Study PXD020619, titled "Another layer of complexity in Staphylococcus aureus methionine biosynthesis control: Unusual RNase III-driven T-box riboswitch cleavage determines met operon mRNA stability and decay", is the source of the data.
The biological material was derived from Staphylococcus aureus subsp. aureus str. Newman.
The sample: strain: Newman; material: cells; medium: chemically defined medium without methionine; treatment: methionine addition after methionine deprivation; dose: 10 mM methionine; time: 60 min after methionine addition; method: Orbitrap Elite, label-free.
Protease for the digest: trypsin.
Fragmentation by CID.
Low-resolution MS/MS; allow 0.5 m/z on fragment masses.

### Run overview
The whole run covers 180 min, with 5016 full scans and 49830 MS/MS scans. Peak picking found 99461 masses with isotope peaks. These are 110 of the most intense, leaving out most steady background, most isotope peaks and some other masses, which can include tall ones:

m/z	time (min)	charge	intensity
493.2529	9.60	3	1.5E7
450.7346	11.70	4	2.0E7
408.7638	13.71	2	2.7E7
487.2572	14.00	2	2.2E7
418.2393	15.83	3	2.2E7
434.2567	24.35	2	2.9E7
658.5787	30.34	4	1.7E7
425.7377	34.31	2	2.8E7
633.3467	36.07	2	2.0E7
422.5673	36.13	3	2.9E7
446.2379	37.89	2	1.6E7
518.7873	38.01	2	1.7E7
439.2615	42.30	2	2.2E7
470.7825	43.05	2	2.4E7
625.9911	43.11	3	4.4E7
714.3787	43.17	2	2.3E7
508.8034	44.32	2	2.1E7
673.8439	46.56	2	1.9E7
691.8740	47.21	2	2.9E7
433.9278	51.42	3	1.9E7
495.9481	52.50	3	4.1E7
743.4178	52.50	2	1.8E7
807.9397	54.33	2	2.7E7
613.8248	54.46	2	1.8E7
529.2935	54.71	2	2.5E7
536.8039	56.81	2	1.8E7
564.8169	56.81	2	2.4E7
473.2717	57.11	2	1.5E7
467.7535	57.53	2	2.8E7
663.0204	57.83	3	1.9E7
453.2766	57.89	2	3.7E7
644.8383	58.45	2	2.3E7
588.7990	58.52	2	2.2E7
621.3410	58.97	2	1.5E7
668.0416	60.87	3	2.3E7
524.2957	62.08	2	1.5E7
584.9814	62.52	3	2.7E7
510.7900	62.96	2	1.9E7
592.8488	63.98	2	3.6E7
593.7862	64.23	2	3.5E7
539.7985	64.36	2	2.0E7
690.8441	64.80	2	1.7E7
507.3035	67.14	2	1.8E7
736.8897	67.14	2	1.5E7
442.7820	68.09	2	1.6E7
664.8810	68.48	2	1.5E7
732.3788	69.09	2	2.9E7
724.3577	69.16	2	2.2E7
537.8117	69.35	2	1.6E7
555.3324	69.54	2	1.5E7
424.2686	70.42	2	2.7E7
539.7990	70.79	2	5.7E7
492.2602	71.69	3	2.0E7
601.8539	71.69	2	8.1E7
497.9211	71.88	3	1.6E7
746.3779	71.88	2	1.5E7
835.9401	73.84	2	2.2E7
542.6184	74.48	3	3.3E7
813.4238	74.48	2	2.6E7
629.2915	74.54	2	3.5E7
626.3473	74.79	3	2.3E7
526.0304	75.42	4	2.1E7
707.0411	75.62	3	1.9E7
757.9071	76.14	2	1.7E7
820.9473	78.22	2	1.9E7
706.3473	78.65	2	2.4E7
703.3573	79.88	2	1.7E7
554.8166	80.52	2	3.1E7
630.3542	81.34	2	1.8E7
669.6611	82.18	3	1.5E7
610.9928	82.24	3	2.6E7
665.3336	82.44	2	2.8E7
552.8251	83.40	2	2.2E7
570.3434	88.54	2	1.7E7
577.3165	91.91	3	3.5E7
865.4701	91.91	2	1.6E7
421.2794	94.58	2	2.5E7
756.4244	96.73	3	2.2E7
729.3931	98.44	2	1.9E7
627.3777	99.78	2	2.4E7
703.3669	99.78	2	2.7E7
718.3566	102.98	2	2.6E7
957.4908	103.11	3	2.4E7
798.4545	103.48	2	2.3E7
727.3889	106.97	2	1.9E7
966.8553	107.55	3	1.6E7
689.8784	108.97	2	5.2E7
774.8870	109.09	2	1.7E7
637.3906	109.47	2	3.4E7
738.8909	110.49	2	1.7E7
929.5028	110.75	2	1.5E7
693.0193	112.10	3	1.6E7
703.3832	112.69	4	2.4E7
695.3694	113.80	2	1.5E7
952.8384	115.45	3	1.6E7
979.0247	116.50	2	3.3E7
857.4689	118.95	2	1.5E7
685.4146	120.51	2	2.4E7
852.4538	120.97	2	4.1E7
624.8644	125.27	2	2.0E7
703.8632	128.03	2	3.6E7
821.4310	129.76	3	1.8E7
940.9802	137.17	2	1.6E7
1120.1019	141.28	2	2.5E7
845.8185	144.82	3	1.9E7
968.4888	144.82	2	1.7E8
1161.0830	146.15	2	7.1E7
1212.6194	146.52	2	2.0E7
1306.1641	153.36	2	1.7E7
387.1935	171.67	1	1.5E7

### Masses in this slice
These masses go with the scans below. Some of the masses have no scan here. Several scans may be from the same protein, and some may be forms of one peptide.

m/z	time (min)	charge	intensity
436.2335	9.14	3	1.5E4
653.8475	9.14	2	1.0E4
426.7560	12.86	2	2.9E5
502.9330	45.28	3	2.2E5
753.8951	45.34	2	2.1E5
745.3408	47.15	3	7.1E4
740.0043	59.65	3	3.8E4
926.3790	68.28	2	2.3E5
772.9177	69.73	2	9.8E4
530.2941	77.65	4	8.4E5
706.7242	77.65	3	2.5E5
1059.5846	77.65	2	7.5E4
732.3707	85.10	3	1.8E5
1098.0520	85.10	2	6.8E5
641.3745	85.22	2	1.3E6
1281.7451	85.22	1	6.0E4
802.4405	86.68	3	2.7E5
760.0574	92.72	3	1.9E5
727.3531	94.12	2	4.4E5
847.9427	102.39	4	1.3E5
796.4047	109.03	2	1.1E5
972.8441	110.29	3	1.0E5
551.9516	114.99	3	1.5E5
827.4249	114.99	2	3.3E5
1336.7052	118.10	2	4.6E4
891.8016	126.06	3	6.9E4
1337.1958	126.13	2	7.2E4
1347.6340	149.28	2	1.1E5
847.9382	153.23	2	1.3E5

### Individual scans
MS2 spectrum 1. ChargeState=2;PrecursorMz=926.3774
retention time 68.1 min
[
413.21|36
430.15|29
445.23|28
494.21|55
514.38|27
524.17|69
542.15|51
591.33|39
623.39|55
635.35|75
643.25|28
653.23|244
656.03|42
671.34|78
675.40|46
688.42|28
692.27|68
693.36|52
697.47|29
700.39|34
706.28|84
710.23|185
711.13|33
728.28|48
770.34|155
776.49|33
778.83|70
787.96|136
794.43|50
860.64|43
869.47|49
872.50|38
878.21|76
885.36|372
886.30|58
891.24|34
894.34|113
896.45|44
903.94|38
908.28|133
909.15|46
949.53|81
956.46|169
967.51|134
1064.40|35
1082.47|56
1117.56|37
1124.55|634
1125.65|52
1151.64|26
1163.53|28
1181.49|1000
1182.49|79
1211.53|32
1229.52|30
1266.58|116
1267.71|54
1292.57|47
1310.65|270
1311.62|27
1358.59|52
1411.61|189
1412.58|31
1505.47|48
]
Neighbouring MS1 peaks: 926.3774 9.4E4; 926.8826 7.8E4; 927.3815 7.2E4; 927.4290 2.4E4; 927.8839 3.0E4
Matches:
1. GGYYTEGPAADFEM(ox)GDR | firm
Assigned peaks: y4+ 494.21, y5+ 623.39, y6+ 770.34, y7+ 885.36, y8+ 956.46, y10+ 1124.55, y11+ 1181.49, y11++ 591.33, y12+ 1310.65, y13+ 1411.61, y13++ 706.28, y14++ 787.96, y15++ 869.47, b5+ 542.15, b6+ 671.34, b7+ 728.28, b9+ 896.45, b10+ 967.51, b11+ 1082.47, b12+ 1229.52, b13+ 1358.59, y11-H2O+ 1163.53, y12-H2O+ 1292.57, b5-H2O+ 524.17, b6-H2O+ 653.23, b7-H2O+ 710.23, b10-H2O+ 949.53, b11-H2O+ 1064.40, b12-H2O+ 1211.53, a4+ 413.21, a6+ 643.25, a7+ 700.39, b7-H2O+ isotope 711.13, y7+ isotope 886.30, y10+ isotope 1125.65, y11+ isotope 1182.49, y12+ isotope 1311.62, y13+ isotope 1412.58

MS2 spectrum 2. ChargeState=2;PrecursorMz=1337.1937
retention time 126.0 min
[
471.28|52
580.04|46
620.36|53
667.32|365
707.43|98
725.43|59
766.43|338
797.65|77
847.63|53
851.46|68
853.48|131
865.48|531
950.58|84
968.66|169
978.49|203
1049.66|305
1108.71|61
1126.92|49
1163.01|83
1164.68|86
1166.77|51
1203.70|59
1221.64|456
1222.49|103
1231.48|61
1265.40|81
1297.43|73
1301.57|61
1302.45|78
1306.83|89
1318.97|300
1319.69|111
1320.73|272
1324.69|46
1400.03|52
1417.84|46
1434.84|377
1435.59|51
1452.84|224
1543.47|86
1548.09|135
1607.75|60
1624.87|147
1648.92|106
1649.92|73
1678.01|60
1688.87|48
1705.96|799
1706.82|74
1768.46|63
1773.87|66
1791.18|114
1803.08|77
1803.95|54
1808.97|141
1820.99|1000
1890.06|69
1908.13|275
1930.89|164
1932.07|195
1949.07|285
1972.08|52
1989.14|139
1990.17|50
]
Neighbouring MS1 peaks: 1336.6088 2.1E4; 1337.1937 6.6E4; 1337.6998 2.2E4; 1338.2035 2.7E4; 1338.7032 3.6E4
Matches:
1. GPSASLLVQN(deam)GTLNVGDAIVVGNTYGR | firm
Assigned peaks: y6+ 667.32, y7+ 766.43, y8+ 865.48, y9+ 978.49, y10+ 1049.66, y11+ 1164.68, y12+ 1221.64, y13+ 1320.73, y14+ 1434.84, y16+ 1648.92, y17+ 1705.96, y18+ 1820.99, y19+ 1949.07, b8+ 725.43, b10+ 968.66, b15+ 1452.84, b17+ 1624.87, b19+ 1808.97, b20+ 1908.13, y8-H2O+ 847.63, y12-H2O+ 1203.70, y14-NH3+ 1417.84, y17-NH3+ 1688.87, y18-H2O+ 1803.08, b8-H2O+ 707.43, b10-H2O+ 950.58, b12-H2O+ 1108.71, b17-NH3+ 1607.75, b18-H2O+ 1678.01, b20-H2O+ 1890.06, b21-H2O+ 1989.14, b9+ or y17++ 853.48, y12+ isotope 1222.49, y16+ isotope 1649.92, y17+ isotope 1706.82

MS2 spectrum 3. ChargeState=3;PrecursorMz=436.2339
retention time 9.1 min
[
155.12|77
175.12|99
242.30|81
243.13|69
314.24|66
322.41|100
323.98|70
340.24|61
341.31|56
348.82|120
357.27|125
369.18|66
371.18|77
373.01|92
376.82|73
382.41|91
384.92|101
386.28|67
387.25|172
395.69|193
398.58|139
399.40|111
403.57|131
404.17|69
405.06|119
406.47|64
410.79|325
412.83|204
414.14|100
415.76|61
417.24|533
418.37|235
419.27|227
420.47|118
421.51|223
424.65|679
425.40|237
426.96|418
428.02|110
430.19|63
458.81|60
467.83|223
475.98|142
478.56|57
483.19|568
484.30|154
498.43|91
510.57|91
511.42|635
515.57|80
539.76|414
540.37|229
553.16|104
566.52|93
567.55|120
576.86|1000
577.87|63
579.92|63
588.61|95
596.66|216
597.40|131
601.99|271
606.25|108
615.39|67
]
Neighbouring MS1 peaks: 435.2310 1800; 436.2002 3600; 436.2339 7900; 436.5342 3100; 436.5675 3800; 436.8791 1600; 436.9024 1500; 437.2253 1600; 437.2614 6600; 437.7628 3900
Matches:
1. NNKPQNQPAAPK | good
Assigned peaks: y4+ 386.28, y5+ 483.19, y8++ 426.96, y9++ 475.98, y10++ 539.76, b3+ 357.27, b6++ 348.82, b7++ 412.83, y4-NH3+ 369.18, y5+ isotope 484.30

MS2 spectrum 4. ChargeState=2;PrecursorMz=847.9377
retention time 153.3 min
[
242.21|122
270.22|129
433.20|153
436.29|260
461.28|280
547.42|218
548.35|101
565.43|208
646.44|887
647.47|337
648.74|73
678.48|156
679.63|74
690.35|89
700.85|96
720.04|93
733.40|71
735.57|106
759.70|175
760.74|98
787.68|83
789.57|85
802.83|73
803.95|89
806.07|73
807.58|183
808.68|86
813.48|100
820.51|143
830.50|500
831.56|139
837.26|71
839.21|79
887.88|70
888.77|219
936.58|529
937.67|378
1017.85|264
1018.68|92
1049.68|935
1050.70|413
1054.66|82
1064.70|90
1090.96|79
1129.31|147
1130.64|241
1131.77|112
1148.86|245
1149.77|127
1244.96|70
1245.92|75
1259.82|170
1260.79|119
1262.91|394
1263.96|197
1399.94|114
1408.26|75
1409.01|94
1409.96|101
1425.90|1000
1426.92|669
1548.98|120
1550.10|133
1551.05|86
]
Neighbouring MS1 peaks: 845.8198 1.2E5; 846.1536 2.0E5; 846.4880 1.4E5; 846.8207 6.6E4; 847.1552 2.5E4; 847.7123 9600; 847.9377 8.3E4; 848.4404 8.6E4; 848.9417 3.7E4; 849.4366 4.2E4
Matches:
1. (cam)-VIYNVIEEIESAMK | fair
Assigned peaks: y4+ 436.29, y5+ 565.43, y6+ 678.48, y7+ 807.58, y8+ 936.58, y9+ 1049.68, y10+ 1148.86, y11+ 1262.91, y12+ 1425.90, b2+ 270.22, b3+ 433.20, b4+ 547.42, b5+ 646.44, b6+ 759.70, b7+ 888.77, b8+ 1017.85, b10+ 1259.82, b13+ 1548.98, y7-H2O+ 789.57, y11-H2O+ 1244.96, y11-NH3+ 1245.92, b12-H2O+ 1399.94, a2+ 242.21, b9+ or y10-H2O+ 1130.64, parent-H2O++ 839.21, b4+ isotope 548.35, b5+ isotope 647.47, y6+ isotope 679.63, b6+ isotope 760.74, y7+ isotope 808.68, y8+ isotope 937.67, b8+ isotope 1018.68, y9+ isotope 1050.70, y10+ isotope 1149.77, b10+ isotope 1260.79, y11+ isotope 1263.96, y12+ isotope 1426.92, b13+ isotope 1550.10

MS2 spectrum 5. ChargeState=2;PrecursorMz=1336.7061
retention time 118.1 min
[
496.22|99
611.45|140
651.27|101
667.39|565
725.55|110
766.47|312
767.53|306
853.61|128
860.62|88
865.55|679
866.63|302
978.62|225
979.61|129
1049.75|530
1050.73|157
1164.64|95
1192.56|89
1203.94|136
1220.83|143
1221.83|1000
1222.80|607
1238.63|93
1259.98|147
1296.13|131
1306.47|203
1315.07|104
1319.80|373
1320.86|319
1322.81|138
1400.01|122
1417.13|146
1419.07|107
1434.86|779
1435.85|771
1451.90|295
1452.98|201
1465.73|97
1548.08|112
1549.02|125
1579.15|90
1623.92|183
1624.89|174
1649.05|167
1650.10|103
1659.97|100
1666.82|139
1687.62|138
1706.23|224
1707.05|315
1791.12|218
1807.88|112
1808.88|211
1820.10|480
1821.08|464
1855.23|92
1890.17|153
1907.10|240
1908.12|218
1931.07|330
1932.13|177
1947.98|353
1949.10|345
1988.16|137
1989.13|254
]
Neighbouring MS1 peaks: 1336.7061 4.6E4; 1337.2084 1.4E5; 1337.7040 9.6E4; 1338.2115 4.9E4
Against scan 2, this peptide measures about 0.98 Da lighter. Recurring here: scan 2's y7+, y8+, y9+, y10+, y11+, y12+, y14+ and y16+.
Matches:
1. GPSASLLVQNGTLNVGDAIVVGNTYGR | firm
Assigned peaks: y4+ 496.22, y6+ 667.39, y7+ 766.47, y8+ 865.55, y9+ 978.62, y10+ 1049.75, y11+ 1164.64, y12+ 1221.83, y14+ 1434.86, y15+ 1548.08, y16+ 1649.05, y18+ 1820.10, y19+ 1947.98, y25++ 1259.98, b8+ 725.55, b9+ 853.61, b15+ 1451.90, b17+ 1623.92, b20+ 1907.10, y19-NH3+ 1931.07, b13-H2O+ 1220.83, b19-NH3+ 1791.12, b20-NH3+ 1890.17, b21-H2O+ 1988.16, b21-NH3+ 1989.13, y8+ isotope 866.63, y9+ isotope 979.61, y10+ isotope 1050.73, y12+ isotope 1222.80, y14+ isotope 1435.85, b15+ isotope 1452.98, y15+ isotope 1549.02, b17+ isotope 1624.89, y16+ isotope 1650.10, y18+ isotope 1821.08, b20+ isotope 1908.12, y19-NH3+ isotope 1932.13, y19+ isotope 1949.10

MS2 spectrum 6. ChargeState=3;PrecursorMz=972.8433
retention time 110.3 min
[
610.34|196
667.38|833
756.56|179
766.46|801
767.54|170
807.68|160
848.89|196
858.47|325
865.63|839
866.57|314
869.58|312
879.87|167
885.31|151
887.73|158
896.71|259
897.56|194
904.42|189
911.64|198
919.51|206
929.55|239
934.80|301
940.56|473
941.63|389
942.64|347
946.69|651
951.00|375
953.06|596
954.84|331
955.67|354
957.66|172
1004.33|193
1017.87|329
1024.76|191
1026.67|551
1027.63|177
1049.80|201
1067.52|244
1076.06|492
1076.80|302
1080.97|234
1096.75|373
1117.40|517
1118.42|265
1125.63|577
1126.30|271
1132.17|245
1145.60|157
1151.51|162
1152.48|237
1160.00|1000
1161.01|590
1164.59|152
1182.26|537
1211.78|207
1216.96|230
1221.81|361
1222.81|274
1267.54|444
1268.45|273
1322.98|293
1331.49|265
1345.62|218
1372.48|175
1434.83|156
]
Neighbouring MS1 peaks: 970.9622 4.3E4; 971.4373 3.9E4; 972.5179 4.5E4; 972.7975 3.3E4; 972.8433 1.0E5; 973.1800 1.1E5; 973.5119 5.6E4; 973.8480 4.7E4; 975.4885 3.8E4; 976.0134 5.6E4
Against scan 2, this peptide measures about 243.14 Da heavier. Shared peaks include that scan's y6+, y7+, y8+, y10+, y11+, y12+ and y14+. Moved by the same mass: scan 2's b10+ to 1211.78 (b12+ here).
Matches:
1. SRGPSASLLVQN(deam)GTLNVGDAIVVGNTYGR | fair
2. SRGPSASLLVQNGTLN(deam)VGDAIVVGNTYGR | speculative
Assigned peaks under the best match: y5+ 610.34, y6+ 667.38, y7+ 766.46, y8+ 865.63, y10+ 1049.80, y11+ 1164.59, y12+ 1221.81, y14+ 1434.83, y20++ 1024.76, y24++ 1216.96, b8+ 756.56, b9+ 869.58, b11+ 1096.75, b12+ 1211.78, b17++ 848.89, b19++ 934.80, b21++ 1026.67, b22++ 1076.06, b23++ 1125.63, y7+ isotope 767.54, y8+ isotope 866.57, y12+ isotope 1222.81

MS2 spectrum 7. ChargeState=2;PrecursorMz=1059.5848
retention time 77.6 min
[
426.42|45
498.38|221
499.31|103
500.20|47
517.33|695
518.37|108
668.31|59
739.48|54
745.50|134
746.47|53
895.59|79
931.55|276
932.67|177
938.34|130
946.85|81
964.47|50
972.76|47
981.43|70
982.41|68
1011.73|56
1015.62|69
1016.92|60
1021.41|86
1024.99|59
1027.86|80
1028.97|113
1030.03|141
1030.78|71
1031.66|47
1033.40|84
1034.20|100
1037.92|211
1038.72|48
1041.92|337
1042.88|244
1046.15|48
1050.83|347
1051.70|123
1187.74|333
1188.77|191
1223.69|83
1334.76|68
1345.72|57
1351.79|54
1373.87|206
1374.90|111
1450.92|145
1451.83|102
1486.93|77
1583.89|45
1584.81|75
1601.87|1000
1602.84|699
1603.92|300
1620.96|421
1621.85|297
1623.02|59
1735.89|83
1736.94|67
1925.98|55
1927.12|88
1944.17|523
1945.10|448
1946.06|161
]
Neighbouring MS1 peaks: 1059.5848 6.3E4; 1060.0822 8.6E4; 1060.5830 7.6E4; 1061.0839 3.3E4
Matches:
1. IIRDGIVQYEGELDTLKR | firm
Assigned peaks: y4+ 517.33, y6+ 745.50, y8+ 931.55, y10+ 1223.69, y11+ 1351.79, y12+ 1450.92, y14+ 1620.96, y15+ 1735.89, y16++ 946.85, b4+ 498.38, b8+ 895.59, b10+ 1187.74, b12+ 1373.87, b13+ 1486.93, b14+ 1601.87, b17+ 1944.17, b17++ 972.76, y11-NH3+ 1334.76, b14-H2O+ 1583.89, b14-NH3+ 1584.81, b17-H2O+ 1925.98, b17-NH3+ 1927.12, a7+ 739.48, a9+ 1030.78, a12+ 1345.72, parent-H2O++ 1050.83, y4+ isotope 518.37, y6+ isotope 746.47, y8+ isotope 932.67, b10+ isotope 1188.77, b12+ isotope 1374.90, y12+ isotope 1451.83, b14+ isotope 1602.84, y14+ isotope 1621.85, y15+ isotope 1736.94, b17+ isotope 1945.10

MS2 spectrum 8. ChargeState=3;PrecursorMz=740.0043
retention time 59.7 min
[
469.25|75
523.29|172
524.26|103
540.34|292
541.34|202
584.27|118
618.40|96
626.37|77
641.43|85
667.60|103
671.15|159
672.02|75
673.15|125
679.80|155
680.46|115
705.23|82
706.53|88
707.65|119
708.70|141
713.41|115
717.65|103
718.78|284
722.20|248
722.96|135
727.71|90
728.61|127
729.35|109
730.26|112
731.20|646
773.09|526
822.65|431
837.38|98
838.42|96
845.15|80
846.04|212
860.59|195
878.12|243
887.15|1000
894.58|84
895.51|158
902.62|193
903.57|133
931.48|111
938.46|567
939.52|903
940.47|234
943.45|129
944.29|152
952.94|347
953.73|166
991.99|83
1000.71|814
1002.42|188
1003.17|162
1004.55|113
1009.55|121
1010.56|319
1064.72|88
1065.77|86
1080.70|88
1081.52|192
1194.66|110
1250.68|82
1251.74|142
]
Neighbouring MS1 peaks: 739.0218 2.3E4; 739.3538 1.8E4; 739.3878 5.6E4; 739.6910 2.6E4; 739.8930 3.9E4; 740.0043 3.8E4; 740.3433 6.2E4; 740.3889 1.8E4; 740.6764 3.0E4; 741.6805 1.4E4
Matches:
1. SMNIEVSNHM(ox)QALEDDQIK | tentative
Assigned peaks: y5+ 618.40, y7+ 860.59, y8+ 931.48, y13++ 773.09, y14++ 822.65, y15++ 887.15, y16++ 943.45, y17++ 1000.71, b12++ 679.80, y12++ or y6-H2O+ 729.35

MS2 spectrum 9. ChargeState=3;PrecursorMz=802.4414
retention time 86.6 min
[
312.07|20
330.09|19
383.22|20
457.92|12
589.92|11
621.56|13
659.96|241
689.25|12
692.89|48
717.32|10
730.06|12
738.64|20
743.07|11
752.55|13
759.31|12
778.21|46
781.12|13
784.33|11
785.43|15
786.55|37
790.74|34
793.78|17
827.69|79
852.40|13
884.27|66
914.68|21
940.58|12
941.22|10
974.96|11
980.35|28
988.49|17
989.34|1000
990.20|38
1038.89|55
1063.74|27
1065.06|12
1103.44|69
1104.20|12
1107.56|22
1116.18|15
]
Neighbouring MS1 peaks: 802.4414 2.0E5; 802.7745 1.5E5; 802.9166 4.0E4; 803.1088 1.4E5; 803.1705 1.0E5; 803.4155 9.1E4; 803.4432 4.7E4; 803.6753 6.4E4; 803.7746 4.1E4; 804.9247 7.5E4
Matches:
1. EAEVPIIVAVNKIDKPTSNPDR | firm
Assigned peaks: y7+ 786.55, y8+ 914.68, y14++ 778.21, y15++ 827.69, y16++ 884.27, y18++ 989.34, y18+++ 659.96, y19++ 1038.89, y20++ 1103.44, y18-H2O++ 980.35

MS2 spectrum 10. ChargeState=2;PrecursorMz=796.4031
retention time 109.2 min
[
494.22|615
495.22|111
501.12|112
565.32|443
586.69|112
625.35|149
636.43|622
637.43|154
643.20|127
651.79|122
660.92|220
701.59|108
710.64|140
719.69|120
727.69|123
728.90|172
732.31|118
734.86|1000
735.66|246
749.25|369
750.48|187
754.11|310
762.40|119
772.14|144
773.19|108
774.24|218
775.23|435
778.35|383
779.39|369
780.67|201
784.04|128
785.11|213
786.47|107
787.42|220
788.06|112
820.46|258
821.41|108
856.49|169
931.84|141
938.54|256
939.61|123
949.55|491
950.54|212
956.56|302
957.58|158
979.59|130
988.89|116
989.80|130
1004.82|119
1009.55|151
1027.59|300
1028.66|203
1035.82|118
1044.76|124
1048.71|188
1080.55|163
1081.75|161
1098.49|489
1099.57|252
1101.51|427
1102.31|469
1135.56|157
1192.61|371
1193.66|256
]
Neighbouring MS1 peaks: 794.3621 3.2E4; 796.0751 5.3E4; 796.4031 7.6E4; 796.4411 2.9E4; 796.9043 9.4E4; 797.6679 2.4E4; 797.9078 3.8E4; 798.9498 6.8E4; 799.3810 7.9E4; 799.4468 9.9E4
Matches:
1. GDVQGSVEALAASLM(ox)K | firm
Assigned peaks: y4+ 494.22, y5+ 565.32, y6+ 636.43, y7+ 749.25, y8+ 820.46, y9+ 949.55, y10+ 1048.71, y11+ 1135.56, y12+ 1192.61, y13++ 660.92, y14++ 710.64, b7+ 643.20, b10+ 956.56, b11+ 1027.59, b12+ 1098.49, b7-H2O+ 625.35, b10-H2O+ 938.54, b11-H2O+ 1009.55, b12-H2O+ 1080.55, parent-H2O++ 787.42, y4+ isotope 495.22, y6+ isotope 637.43, y8+ isotope 821.41, b10-H2O+ isotope 939.61, y9+ isotope 950.54, b10+ isotope 957.58, b11+ isotope 1028.66, b12+ isotope 1099.57, y12+ isotope 1193.66

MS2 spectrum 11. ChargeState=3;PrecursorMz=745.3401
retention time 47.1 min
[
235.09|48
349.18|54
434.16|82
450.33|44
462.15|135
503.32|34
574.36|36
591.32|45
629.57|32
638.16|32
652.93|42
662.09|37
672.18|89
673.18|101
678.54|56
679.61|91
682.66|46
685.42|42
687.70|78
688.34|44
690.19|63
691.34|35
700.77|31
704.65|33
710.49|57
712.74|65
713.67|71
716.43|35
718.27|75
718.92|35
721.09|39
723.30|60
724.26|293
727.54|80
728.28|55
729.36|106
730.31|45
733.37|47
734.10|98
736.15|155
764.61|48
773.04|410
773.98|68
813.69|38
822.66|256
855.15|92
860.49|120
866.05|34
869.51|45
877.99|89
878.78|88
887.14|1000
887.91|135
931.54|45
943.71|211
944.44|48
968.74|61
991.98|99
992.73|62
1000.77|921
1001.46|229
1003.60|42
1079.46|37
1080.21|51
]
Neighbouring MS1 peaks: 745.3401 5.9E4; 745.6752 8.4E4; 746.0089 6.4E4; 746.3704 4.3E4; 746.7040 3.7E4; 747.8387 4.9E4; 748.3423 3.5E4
Matches:
1. SM(ox)NIEVSNHM(ox)QALEDDQIK | firm
Assigned peaks: y4+ 503.32, y7+ 860.49, y8+ 931.54, y13++ 773.04, y14++ 822.66, y15++ 887.14, y16++ 943.71, y17++ 1000.77, b2+ 235.09, b3+ 349.18, b4+ 462.15, b5+ 591.32, b6+ 690.19, y15-H2O++ 877.99, b6-NH3+ 673.18, a4+ 434.16, y11++ or b6-H2O+ 672.18, y12++ or y6-H2O+ 729.36, b6+ isotope 691.34

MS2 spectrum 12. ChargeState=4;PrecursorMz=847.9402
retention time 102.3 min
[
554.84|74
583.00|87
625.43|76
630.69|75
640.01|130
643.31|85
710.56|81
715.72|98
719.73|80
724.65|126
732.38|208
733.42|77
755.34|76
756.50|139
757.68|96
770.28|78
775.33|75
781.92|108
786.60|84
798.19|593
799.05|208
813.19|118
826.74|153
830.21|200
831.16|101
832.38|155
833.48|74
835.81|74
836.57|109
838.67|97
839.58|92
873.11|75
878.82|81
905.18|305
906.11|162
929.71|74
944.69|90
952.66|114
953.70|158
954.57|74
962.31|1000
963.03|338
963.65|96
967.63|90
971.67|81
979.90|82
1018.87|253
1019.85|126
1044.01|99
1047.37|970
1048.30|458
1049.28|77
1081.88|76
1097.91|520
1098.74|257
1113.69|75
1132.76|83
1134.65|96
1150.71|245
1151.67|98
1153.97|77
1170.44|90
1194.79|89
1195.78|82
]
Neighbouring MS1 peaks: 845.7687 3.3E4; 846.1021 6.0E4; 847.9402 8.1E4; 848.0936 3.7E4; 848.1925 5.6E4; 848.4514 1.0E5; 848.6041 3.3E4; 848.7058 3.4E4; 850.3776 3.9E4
Matches:
1. IKTAGPSTPVEITGIN(deam)DVPQAGDRFVVFSDEK | tentative
2. IKTAGPSTPVEITGINDVPQ(deam)AGDRFVVFSDEK | speculative
3. IKTAGPSTPVEITGINDVPQAGDRFVVFSDEK at M+1 | speculative
Assigned peaks under the best match: y5+ 625.43, y14++ 798.19, y16++ 905.18, y17++ 962.31, y19++ 1047.37, y20++ 1097.91, y21+++ 770.28, y24+++ 878.82, b8+ 756.50, b10+ 952.66, b12+ 1194.79, b9-NH3+ 836.57, b12+ isotope 1195.78

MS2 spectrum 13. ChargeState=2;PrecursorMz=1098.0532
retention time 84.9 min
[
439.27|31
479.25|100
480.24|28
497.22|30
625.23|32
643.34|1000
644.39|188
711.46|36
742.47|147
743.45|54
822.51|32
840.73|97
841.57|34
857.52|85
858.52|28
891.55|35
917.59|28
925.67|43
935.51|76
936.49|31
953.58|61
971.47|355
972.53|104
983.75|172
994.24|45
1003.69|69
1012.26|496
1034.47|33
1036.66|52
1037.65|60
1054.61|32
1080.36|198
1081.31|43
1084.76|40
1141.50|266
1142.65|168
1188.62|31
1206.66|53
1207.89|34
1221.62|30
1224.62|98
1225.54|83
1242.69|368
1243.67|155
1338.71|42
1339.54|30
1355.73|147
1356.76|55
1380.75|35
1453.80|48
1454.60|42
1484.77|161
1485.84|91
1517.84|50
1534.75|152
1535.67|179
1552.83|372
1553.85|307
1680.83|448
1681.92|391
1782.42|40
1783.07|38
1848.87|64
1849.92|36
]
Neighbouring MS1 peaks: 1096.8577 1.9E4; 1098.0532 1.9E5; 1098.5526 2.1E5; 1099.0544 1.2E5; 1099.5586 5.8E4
Matches:
1. TAGPSTPVEITGINDVPQAGDR | firm
Assigned peaks: y6+ 643.34, y7+ 742.47, y8+ 857.52, y9+ 971.47, y10+ 1084.76, y11+ 1141.50, y12+ 1242.69, y13+ 1355.73, y14+ 1484.77, y16+ 1680.83, y17++ 891.55, y19++ 983.75, y20++ 1012.26, b8+ 711.46, b10+ 953.58, b11+ 1054.61, b13+ 1224.62, b15+ 1453.80, b16+ 1552.83, b19+ 1848.87, y6-H2O+ 625.23, b6-H2O+ 497.22, b9-H2O+ 822.51, b10-H2O+ 935.51, b11-H2O+ 1036.66, b13-H2O+ 1206.66, b16-H2O+ 1534.75, b16-NH3+ 1535.67, a10+ 925.67, b9+ or y16++ 840.73, y6+ isotope 644.39, y7+ isotope 743.45, y8+ isotope 858.52, b10-H2O+ isotope 936.49, y9+ isotope 972.53, y11+ isotope 1142.65, b13+ isotope 1225.54, y12+ isotope 1243.67, y13+ isotope 1356.76, b15+ isotope 1454.60, y14+ isotope 1485.84, b16+ isotope 1553.85, y16+ isotope 1681.92, b19+ isotope 1849.92

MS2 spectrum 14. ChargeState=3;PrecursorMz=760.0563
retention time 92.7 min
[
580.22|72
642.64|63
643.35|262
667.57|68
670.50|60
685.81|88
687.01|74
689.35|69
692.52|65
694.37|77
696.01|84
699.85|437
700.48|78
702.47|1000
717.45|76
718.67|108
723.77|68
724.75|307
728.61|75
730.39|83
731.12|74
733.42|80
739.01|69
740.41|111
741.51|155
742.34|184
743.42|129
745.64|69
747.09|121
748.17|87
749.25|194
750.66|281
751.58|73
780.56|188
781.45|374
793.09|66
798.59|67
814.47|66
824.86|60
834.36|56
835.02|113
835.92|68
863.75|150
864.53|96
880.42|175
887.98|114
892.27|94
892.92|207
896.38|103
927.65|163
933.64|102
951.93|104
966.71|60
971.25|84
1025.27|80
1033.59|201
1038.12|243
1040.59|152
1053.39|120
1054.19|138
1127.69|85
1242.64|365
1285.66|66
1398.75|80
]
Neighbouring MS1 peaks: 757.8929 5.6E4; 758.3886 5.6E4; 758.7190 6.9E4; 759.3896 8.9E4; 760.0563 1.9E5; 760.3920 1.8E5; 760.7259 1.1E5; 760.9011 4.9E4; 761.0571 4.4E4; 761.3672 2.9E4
Matches:
1. VLYITAHPFNELVSNSM(ox)AAGK | firm
Assigned peaks: y6+ 580.22, y7+ 694.37, y8+ 781.45, y9+ 880.42, y13++ 692.52, y18++ 951.93, y19++ 1033.59, b7+ 798.59, b11+ 1285.66, b12+ 1398.75, b12++ 699.85, b14++ 793.09, b19++ 1038.12, b11++ or b6-H2O+ 643.35

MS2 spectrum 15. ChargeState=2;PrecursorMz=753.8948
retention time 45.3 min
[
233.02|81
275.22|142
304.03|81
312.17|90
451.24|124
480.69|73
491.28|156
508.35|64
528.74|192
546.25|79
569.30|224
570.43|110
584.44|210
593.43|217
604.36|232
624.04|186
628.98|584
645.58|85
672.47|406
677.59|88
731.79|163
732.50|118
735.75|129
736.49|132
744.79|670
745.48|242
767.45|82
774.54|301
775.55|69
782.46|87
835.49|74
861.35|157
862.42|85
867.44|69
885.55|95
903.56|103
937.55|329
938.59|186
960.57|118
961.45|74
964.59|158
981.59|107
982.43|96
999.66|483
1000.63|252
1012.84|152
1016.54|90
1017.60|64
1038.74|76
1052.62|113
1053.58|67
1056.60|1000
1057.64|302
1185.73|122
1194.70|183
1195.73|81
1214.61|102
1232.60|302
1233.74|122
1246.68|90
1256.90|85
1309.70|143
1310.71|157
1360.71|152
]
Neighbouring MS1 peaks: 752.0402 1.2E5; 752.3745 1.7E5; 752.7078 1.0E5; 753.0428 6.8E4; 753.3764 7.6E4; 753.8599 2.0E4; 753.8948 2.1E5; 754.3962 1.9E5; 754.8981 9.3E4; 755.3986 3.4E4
Matches:
1. YSAEGPQGLLTDKK | firm
Assigned peaks: y2+ 275.22, y4+ 491.28, y5+ 604.36, y7+ 774.54, y9+ 999.66, y10+ 1056.60, y10++ 528.74, y11+ 1185.73, y11++ 593.43, y12++ 628.98, y13++ 672.47, b4+ 451.24, b5+ 508.35, b9+ 903.56, b10+ 1016.54, b12+ 1232.60, b13+ 1360.71, y9-H2O+ 981.59, y10-H2O+ 1038.74, b2-H2O+ 233.02, b12-H2O+ 1214.61, parent-H2O++ 744.79, y7+ isotope 775.55, y9+ isotope 1000.63, b10+ isotope 1017.60, y10+ isotope 1057.64, b12+ isotope 1233.74

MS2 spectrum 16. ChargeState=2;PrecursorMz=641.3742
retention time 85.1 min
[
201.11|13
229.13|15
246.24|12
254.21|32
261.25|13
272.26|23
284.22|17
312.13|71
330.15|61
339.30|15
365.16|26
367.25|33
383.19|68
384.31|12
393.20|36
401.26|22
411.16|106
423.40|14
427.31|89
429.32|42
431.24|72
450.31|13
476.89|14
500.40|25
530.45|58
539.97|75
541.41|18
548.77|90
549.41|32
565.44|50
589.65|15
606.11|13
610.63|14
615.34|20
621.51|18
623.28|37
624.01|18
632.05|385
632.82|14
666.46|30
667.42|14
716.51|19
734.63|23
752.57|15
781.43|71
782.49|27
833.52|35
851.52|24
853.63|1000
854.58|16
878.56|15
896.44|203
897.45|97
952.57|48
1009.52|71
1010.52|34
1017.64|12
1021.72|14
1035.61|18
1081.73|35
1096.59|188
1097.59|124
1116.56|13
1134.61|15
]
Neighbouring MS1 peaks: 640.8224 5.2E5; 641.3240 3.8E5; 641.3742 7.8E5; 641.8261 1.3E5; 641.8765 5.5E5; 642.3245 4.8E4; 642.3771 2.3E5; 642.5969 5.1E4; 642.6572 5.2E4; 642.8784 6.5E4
Matches:
1. EAEVPIIVAVNK | firm
Assigned peaks: y4+ 431.24, y5+ 530.45, y8+ 853.63, y8++ 427.31, y9+ 952.57, y10+ 1081.73, b3+ 330.15, b4+ 429.32, b8+ 851.52, b3-H2O+ 312.13, b4-H2O+ 411.16, b7-H2O+ 734.63, b8-H2O+ 833.52, a4+ 401.26, parent-H2O++ 632.05, y8+ isotope 854.58

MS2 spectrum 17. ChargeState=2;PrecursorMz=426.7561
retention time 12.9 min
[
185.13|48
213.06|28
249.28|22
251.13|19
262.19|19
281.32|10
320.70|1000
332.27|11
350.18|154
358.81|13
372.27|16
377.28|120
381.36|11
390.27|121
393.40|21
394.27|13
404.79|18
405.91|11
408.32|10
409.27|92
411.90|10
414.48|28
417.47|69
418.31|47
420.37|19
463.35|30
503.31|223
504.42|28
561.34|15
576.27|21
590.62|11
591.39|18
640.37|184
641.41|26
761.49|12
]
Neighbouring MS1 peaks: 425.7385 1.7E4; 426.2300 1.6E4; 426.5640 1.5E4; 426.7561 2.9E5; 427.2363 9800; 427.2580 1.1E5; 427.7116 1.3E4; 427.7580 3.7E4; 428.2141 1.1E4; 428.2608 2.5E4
Matches:
1. VLHIQSR | firm
Assigned peaks: y2+ 262.19, y3+ 390.27, y4+ 503.31, y5+ 640.37, y5++ 320.70, y6++ 377.28, b2+ 213.06, b3+ 350.18, b4+ 463.35, b5+ 591.39, a2+ 185.13, y4+ isotope 504.42, y5+ isotope 641.41

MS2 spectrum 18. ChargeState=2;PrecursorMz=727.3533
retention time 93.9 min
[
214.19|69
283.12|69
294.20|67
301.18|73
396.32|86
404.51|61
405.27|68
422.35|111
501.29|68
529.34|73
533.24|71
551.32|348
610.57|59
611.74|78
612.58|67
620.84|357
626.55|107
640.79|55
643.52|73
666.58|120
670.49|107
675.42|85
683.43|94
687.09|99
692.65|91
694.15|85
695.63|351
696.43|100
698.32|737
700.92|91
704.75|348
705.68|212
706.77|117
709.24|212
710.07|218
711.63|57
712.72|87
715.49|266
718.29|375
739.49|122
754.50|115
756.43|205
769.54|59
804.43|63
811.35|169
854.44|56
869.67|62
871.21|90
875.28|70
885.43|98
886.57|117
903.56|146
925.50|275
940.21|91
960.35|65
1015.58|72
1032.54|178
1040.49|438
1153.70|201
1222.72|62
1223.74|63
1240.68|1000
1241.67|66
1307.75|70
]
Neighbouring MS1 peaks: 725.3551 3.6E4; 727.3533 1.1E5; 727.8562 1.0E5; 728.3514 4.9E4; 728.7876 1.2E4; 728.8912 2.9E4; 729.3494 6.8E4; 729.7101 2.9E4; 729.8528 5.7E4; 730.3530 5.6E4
Matches:
1. NVSLDNLFEQM(ox)K | firm
Assigned peaks: y2+ 294.20, y3+ 422.35, y4+ 551.32, y5+ 698.32, y6+ 811.35, y7+ 925.50, y8+ 1040.49, y9+ 1153.70, y10+ 1240.68, y10++ 620.84, y11++ 670.49, b2+ 214.19, b3+ 301.18, b5+ 529.34, b6+ 643.52, b7+ 756.43, b8+ 903.56, b9+ 1032.54, b11+ 1307.75, y3-NH3+ 405.27, y4-H2O+ 533.24, y10-H2O+ 1222.72, y10-NH3+ 1223.74, b3-H2O+ 283.12, b4-H2O+ 396.32, b7-NH3+ 739.49, b8-H2O+ 885.43, b8-NH3+ 886.57, b9-NH3+ 1015.58, a5+ 501.29, parent-H2O++ 718.29, y10+ isotope 1241.67

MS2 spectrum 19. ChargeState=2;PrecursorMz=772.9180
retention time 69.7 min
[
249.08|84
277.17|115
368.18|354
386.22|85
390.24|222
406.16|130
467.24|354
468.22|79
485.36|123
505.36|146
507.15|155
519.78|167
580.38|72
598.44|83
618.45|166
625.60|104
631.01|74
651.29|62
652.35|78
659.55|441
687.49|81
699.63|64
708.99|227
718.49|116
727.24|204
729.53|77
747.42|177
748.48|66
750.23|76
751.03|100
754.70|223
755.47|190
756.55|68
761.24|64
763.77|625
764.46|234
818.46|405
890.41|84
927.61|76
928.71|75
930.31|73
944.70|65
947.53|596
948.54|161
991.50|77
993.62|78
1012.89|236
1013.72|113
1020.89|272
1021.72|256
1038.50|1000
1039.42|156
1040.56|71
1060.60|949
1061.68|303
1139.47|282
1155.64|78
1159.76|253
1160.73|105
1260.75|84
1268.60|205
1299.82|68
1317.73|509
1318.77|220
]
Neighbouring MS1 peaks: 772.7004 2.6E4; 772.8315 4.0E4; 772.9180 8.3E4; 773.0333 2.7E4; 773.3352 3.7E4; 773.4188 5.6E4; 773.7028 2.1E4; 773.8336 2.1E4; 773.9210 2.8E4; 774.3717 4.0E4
Matches:
1. (cam)-AVGTVIEAELDKSR | fair
Assigned peaks: y3+ 390.24, y4+ 505.36, y5+ 618.45, y6+ 747.42, y7+ 818.46, y8+ 947.53, y9+ 1060.60, y10+ 1159.76, y11+ 1260.75, y11++ 631.01, y12+ 1317.73, y12++ 659.55, y13++ 708.99, b4+ 386.22, b5+ 485.36, b6+ 598.44, b9+ 927.61, b10+ 1040.56, b11+ 1155.64, y6-H2O+ 729.53, y12-H2O+ 1299.82, b4-H2O+ 368.18, b5-H2O+ 467.24, parent-H2O++ 763.77, b5-H2O+ isotope 468.22, y6+ isotope 748.48, y8+ isotope 948.54, y9+ isotope 1061.68, y10+ isotope 1160.73, y12+ isotope 1318.77

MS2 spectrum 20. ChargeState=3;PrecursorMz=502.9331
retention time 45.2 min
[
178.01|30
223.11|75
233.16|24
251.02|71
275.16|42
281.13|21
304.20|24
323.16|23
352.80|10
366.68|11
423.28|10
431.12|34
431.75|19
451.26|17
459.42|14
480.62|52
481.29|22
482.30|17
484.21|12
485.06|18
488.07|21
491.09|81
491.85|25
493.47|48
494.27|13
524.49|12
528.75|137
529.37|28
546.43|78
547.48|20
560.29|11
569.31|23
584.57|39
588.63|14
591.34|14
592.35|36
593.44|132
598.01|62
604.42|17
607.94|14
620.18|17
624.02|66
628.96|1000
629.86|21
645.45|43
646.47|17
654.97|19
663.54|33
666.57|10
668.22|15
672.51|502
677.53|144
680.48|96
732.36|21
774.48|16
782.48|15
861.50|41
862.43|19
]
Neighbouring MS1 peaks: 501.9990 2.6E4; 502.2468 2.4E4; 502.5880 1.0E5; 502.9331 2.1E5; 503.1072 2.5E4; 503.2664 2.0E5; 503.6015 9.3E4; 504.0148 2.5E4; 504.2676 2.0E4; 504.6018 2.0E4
Same neutral mass as scan 15, in a different charge state and at about the same time. Recurring here: that scan's y2+, y4+, y10++, y11++, y12++ and y13++.
Matches:
1. YSAEGPQGLLTDKK | firm
Assigned peaks: y2+ 275.16, y4+ 491.09, y10++ 528.75, y11++ 593.44, y12++ 628.96, y13++ 672.51, b2+ 251.02, b13++ 680.48, a2+ 223.11

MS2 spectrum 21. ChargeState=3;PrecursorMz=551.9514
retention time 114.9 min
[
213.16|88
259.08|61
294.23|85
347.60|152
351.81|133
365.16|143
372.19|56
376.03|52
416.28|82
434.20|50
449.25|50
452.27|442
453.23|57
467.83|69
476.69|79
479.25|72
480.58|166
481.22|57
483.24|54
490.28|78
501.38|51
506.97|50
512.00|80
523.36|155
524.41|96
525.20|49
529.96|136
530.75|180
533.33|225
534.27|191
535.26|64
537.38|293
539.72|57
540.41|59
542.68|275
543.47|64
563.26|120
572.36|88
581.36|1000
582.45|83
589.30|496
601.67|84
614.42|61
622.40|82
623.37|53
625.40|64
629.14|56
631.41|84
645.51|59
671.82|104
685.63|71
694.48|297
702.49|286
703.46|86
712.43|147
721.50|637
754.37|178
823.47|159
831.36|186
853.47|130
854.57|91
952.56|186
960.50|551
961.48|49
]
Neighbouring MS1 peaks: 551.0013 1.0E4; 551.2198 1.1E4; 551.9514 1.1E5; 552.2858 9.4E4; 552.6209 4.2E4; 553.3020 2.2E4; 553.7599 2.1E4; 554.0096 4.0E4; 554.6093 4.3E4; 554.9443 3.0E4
Matches:
1. VIYNVIEEIESAM(ox)K | firm
Assigned peaks: y2+ 294.23, y3+ 365.16, y4+ 452.27, y5+ 581.36, y6+ 694.48, y7+ 823.47, y8+ 952.56, y8++ 476.69, y9++ 533.33, y12++ 721.50, b2+ 213.16, b4+ 490.28, b5+ 589.30, b6+ 702.49, b7+ 831.36, b7++ 416.28, b8+ 960.50, b9++ 537.38, b11++ 645.51, b13++ 754.37, y4-H2O+ 434.20, y5-H2O+ 563.26, b5-NH3+ 572.36, y4+ isotope 453.23, y5+ isotope 582.45, b6+ isotope 703.46, b8+ isotope 961.48

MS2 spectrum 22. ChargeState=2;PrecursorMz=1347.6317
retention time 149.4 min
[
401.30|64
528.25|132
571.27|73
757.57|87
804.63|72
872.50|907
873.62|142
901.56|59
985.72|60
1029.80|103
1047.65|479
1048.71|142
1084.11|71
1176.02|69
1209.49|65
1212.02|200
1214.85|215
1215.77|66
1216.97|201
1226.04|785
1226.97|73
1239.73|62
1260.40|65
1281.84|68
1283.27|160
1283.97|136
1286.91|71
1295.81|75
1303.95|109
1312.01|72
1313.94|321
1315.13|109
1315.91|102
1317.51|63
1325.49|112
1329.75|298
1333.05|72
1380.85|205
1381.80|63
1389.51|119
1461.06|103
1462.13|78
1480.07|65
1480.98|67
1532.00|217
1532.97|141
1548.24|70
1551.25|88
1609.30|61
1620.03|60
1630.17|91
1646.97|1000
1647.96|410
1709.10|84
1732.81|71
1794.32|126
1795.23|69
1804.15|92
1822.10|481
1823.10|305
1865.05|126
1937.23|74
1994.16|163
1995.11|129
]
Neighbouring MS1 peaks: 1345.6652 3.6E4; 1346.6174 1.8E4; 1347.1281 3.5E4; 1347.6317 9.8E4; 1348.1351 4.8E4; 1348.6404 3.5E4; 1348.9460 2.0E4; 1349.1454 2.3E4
Matches: no reliable match

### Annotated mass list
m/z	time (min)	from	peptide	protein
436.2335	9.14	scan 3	NNKPQNQPAAPK	infB
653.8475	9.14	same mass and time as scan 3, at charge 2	NNKPQNQPAAPK	infB
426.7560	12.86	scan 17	VLHIQSR	azoR
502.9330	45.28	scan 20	YSAEGPQGLLTDKK	azoR
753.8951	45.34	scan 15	YSAEGPQGLLTDKK	azoR
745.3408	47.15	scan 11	SM(ox)NIEVSNHM(ox)QALEDDQIK	infB
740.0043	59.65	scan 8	SMNIEVSNHM(ox)QALEDDQIK (only a guess)	infB, if the peptide is right
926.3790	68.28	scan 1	GGYYTEGPAADFEM(ox)GDR	azoR
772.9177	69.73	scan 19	(cam)-AVGTVIEAELDKSR (uncertain)	infB, if the peptide is right
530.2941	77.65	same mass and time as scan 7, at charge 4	IIRDGIVQYEGELDTLKR	infB
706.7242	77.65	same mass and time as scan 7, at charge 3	IIRDGIVQYEGELDTLKR	infB
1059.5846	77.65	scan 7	IIRDGIVQYEGELDTLKR	infB
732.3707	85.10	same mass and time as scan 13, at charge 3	TAGPSTPVEITGINDVPQAGDR	infB
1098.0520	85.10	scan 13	TAGPSTPVEITGINDVPQAGDR	infB
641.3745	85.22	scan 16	EAEVPIIVAVNK	infB
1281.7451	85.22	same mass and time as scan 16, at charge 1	EAEVPIIVAVNK	infB
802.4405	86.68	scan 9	EAEVPIIVAVNKIDKPTSNPDR	infB
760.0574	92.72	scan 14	VLYITAHPFNELVSNSM(ox)AAGK	azoR
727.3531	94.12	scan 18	NVSLDNLFEQM(ox)K	infB
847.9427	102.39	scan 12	IKTAGPSTPVEITGIN(deam)DVPQAGDRFVVFSDEK (only a guess)	infB, if the peptide is right
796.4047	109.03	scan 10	GDVQGSVEALAASLM(ox)K	infB
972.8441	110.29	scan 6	SRGPSASLLVQN(deam)GTLNVGDAIVVGNTYGR (site uncertain)	infB
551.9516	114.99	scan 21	VIYNVIEEIESAM(ox)K	infB
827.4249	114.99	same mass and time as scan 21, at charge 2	VIYNVIEEIESAM(ox)K	infB
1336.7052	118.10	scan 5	GPSASLLVQNGTLNVGDAIVVGNTYGR	infB
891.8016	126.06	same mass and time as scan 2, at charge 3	GPSASLLVQN(deam)GTLNVGDAIVVGNTYGR	infB
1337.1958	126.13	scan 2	GPSASLLVQN(deam)GTLNVGDAIVVGNTYGR	infB
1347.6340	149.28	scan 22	not assigned	-
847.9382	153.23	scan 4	(cam)-VIYNVIEEIESAMK (uncertain)	infB, if the peptide is right

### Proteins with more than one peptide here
- Scans 1, 14, 15, 17 and 20: 4 peptides of FMN-dependent NADH:quinone oxidoreductase (azoR, Q932K5). These scans cover residues 4-24 and 124-161 of its 208 residues.
- Scans 2, 3, 5, 6, 7, 9, 10, 11, 13, 16, 18 and 21: 11 peptides of Translation initiation factor IF-2 (infB, A6QGG8). These scans cover residues 26-44, 109-120, 306-327, 395-423, 437-458, 489-500, 513-528, 588-601 and 648-665 of its 705 residues. Scans 4, 8, 12 and 19 may belong here too.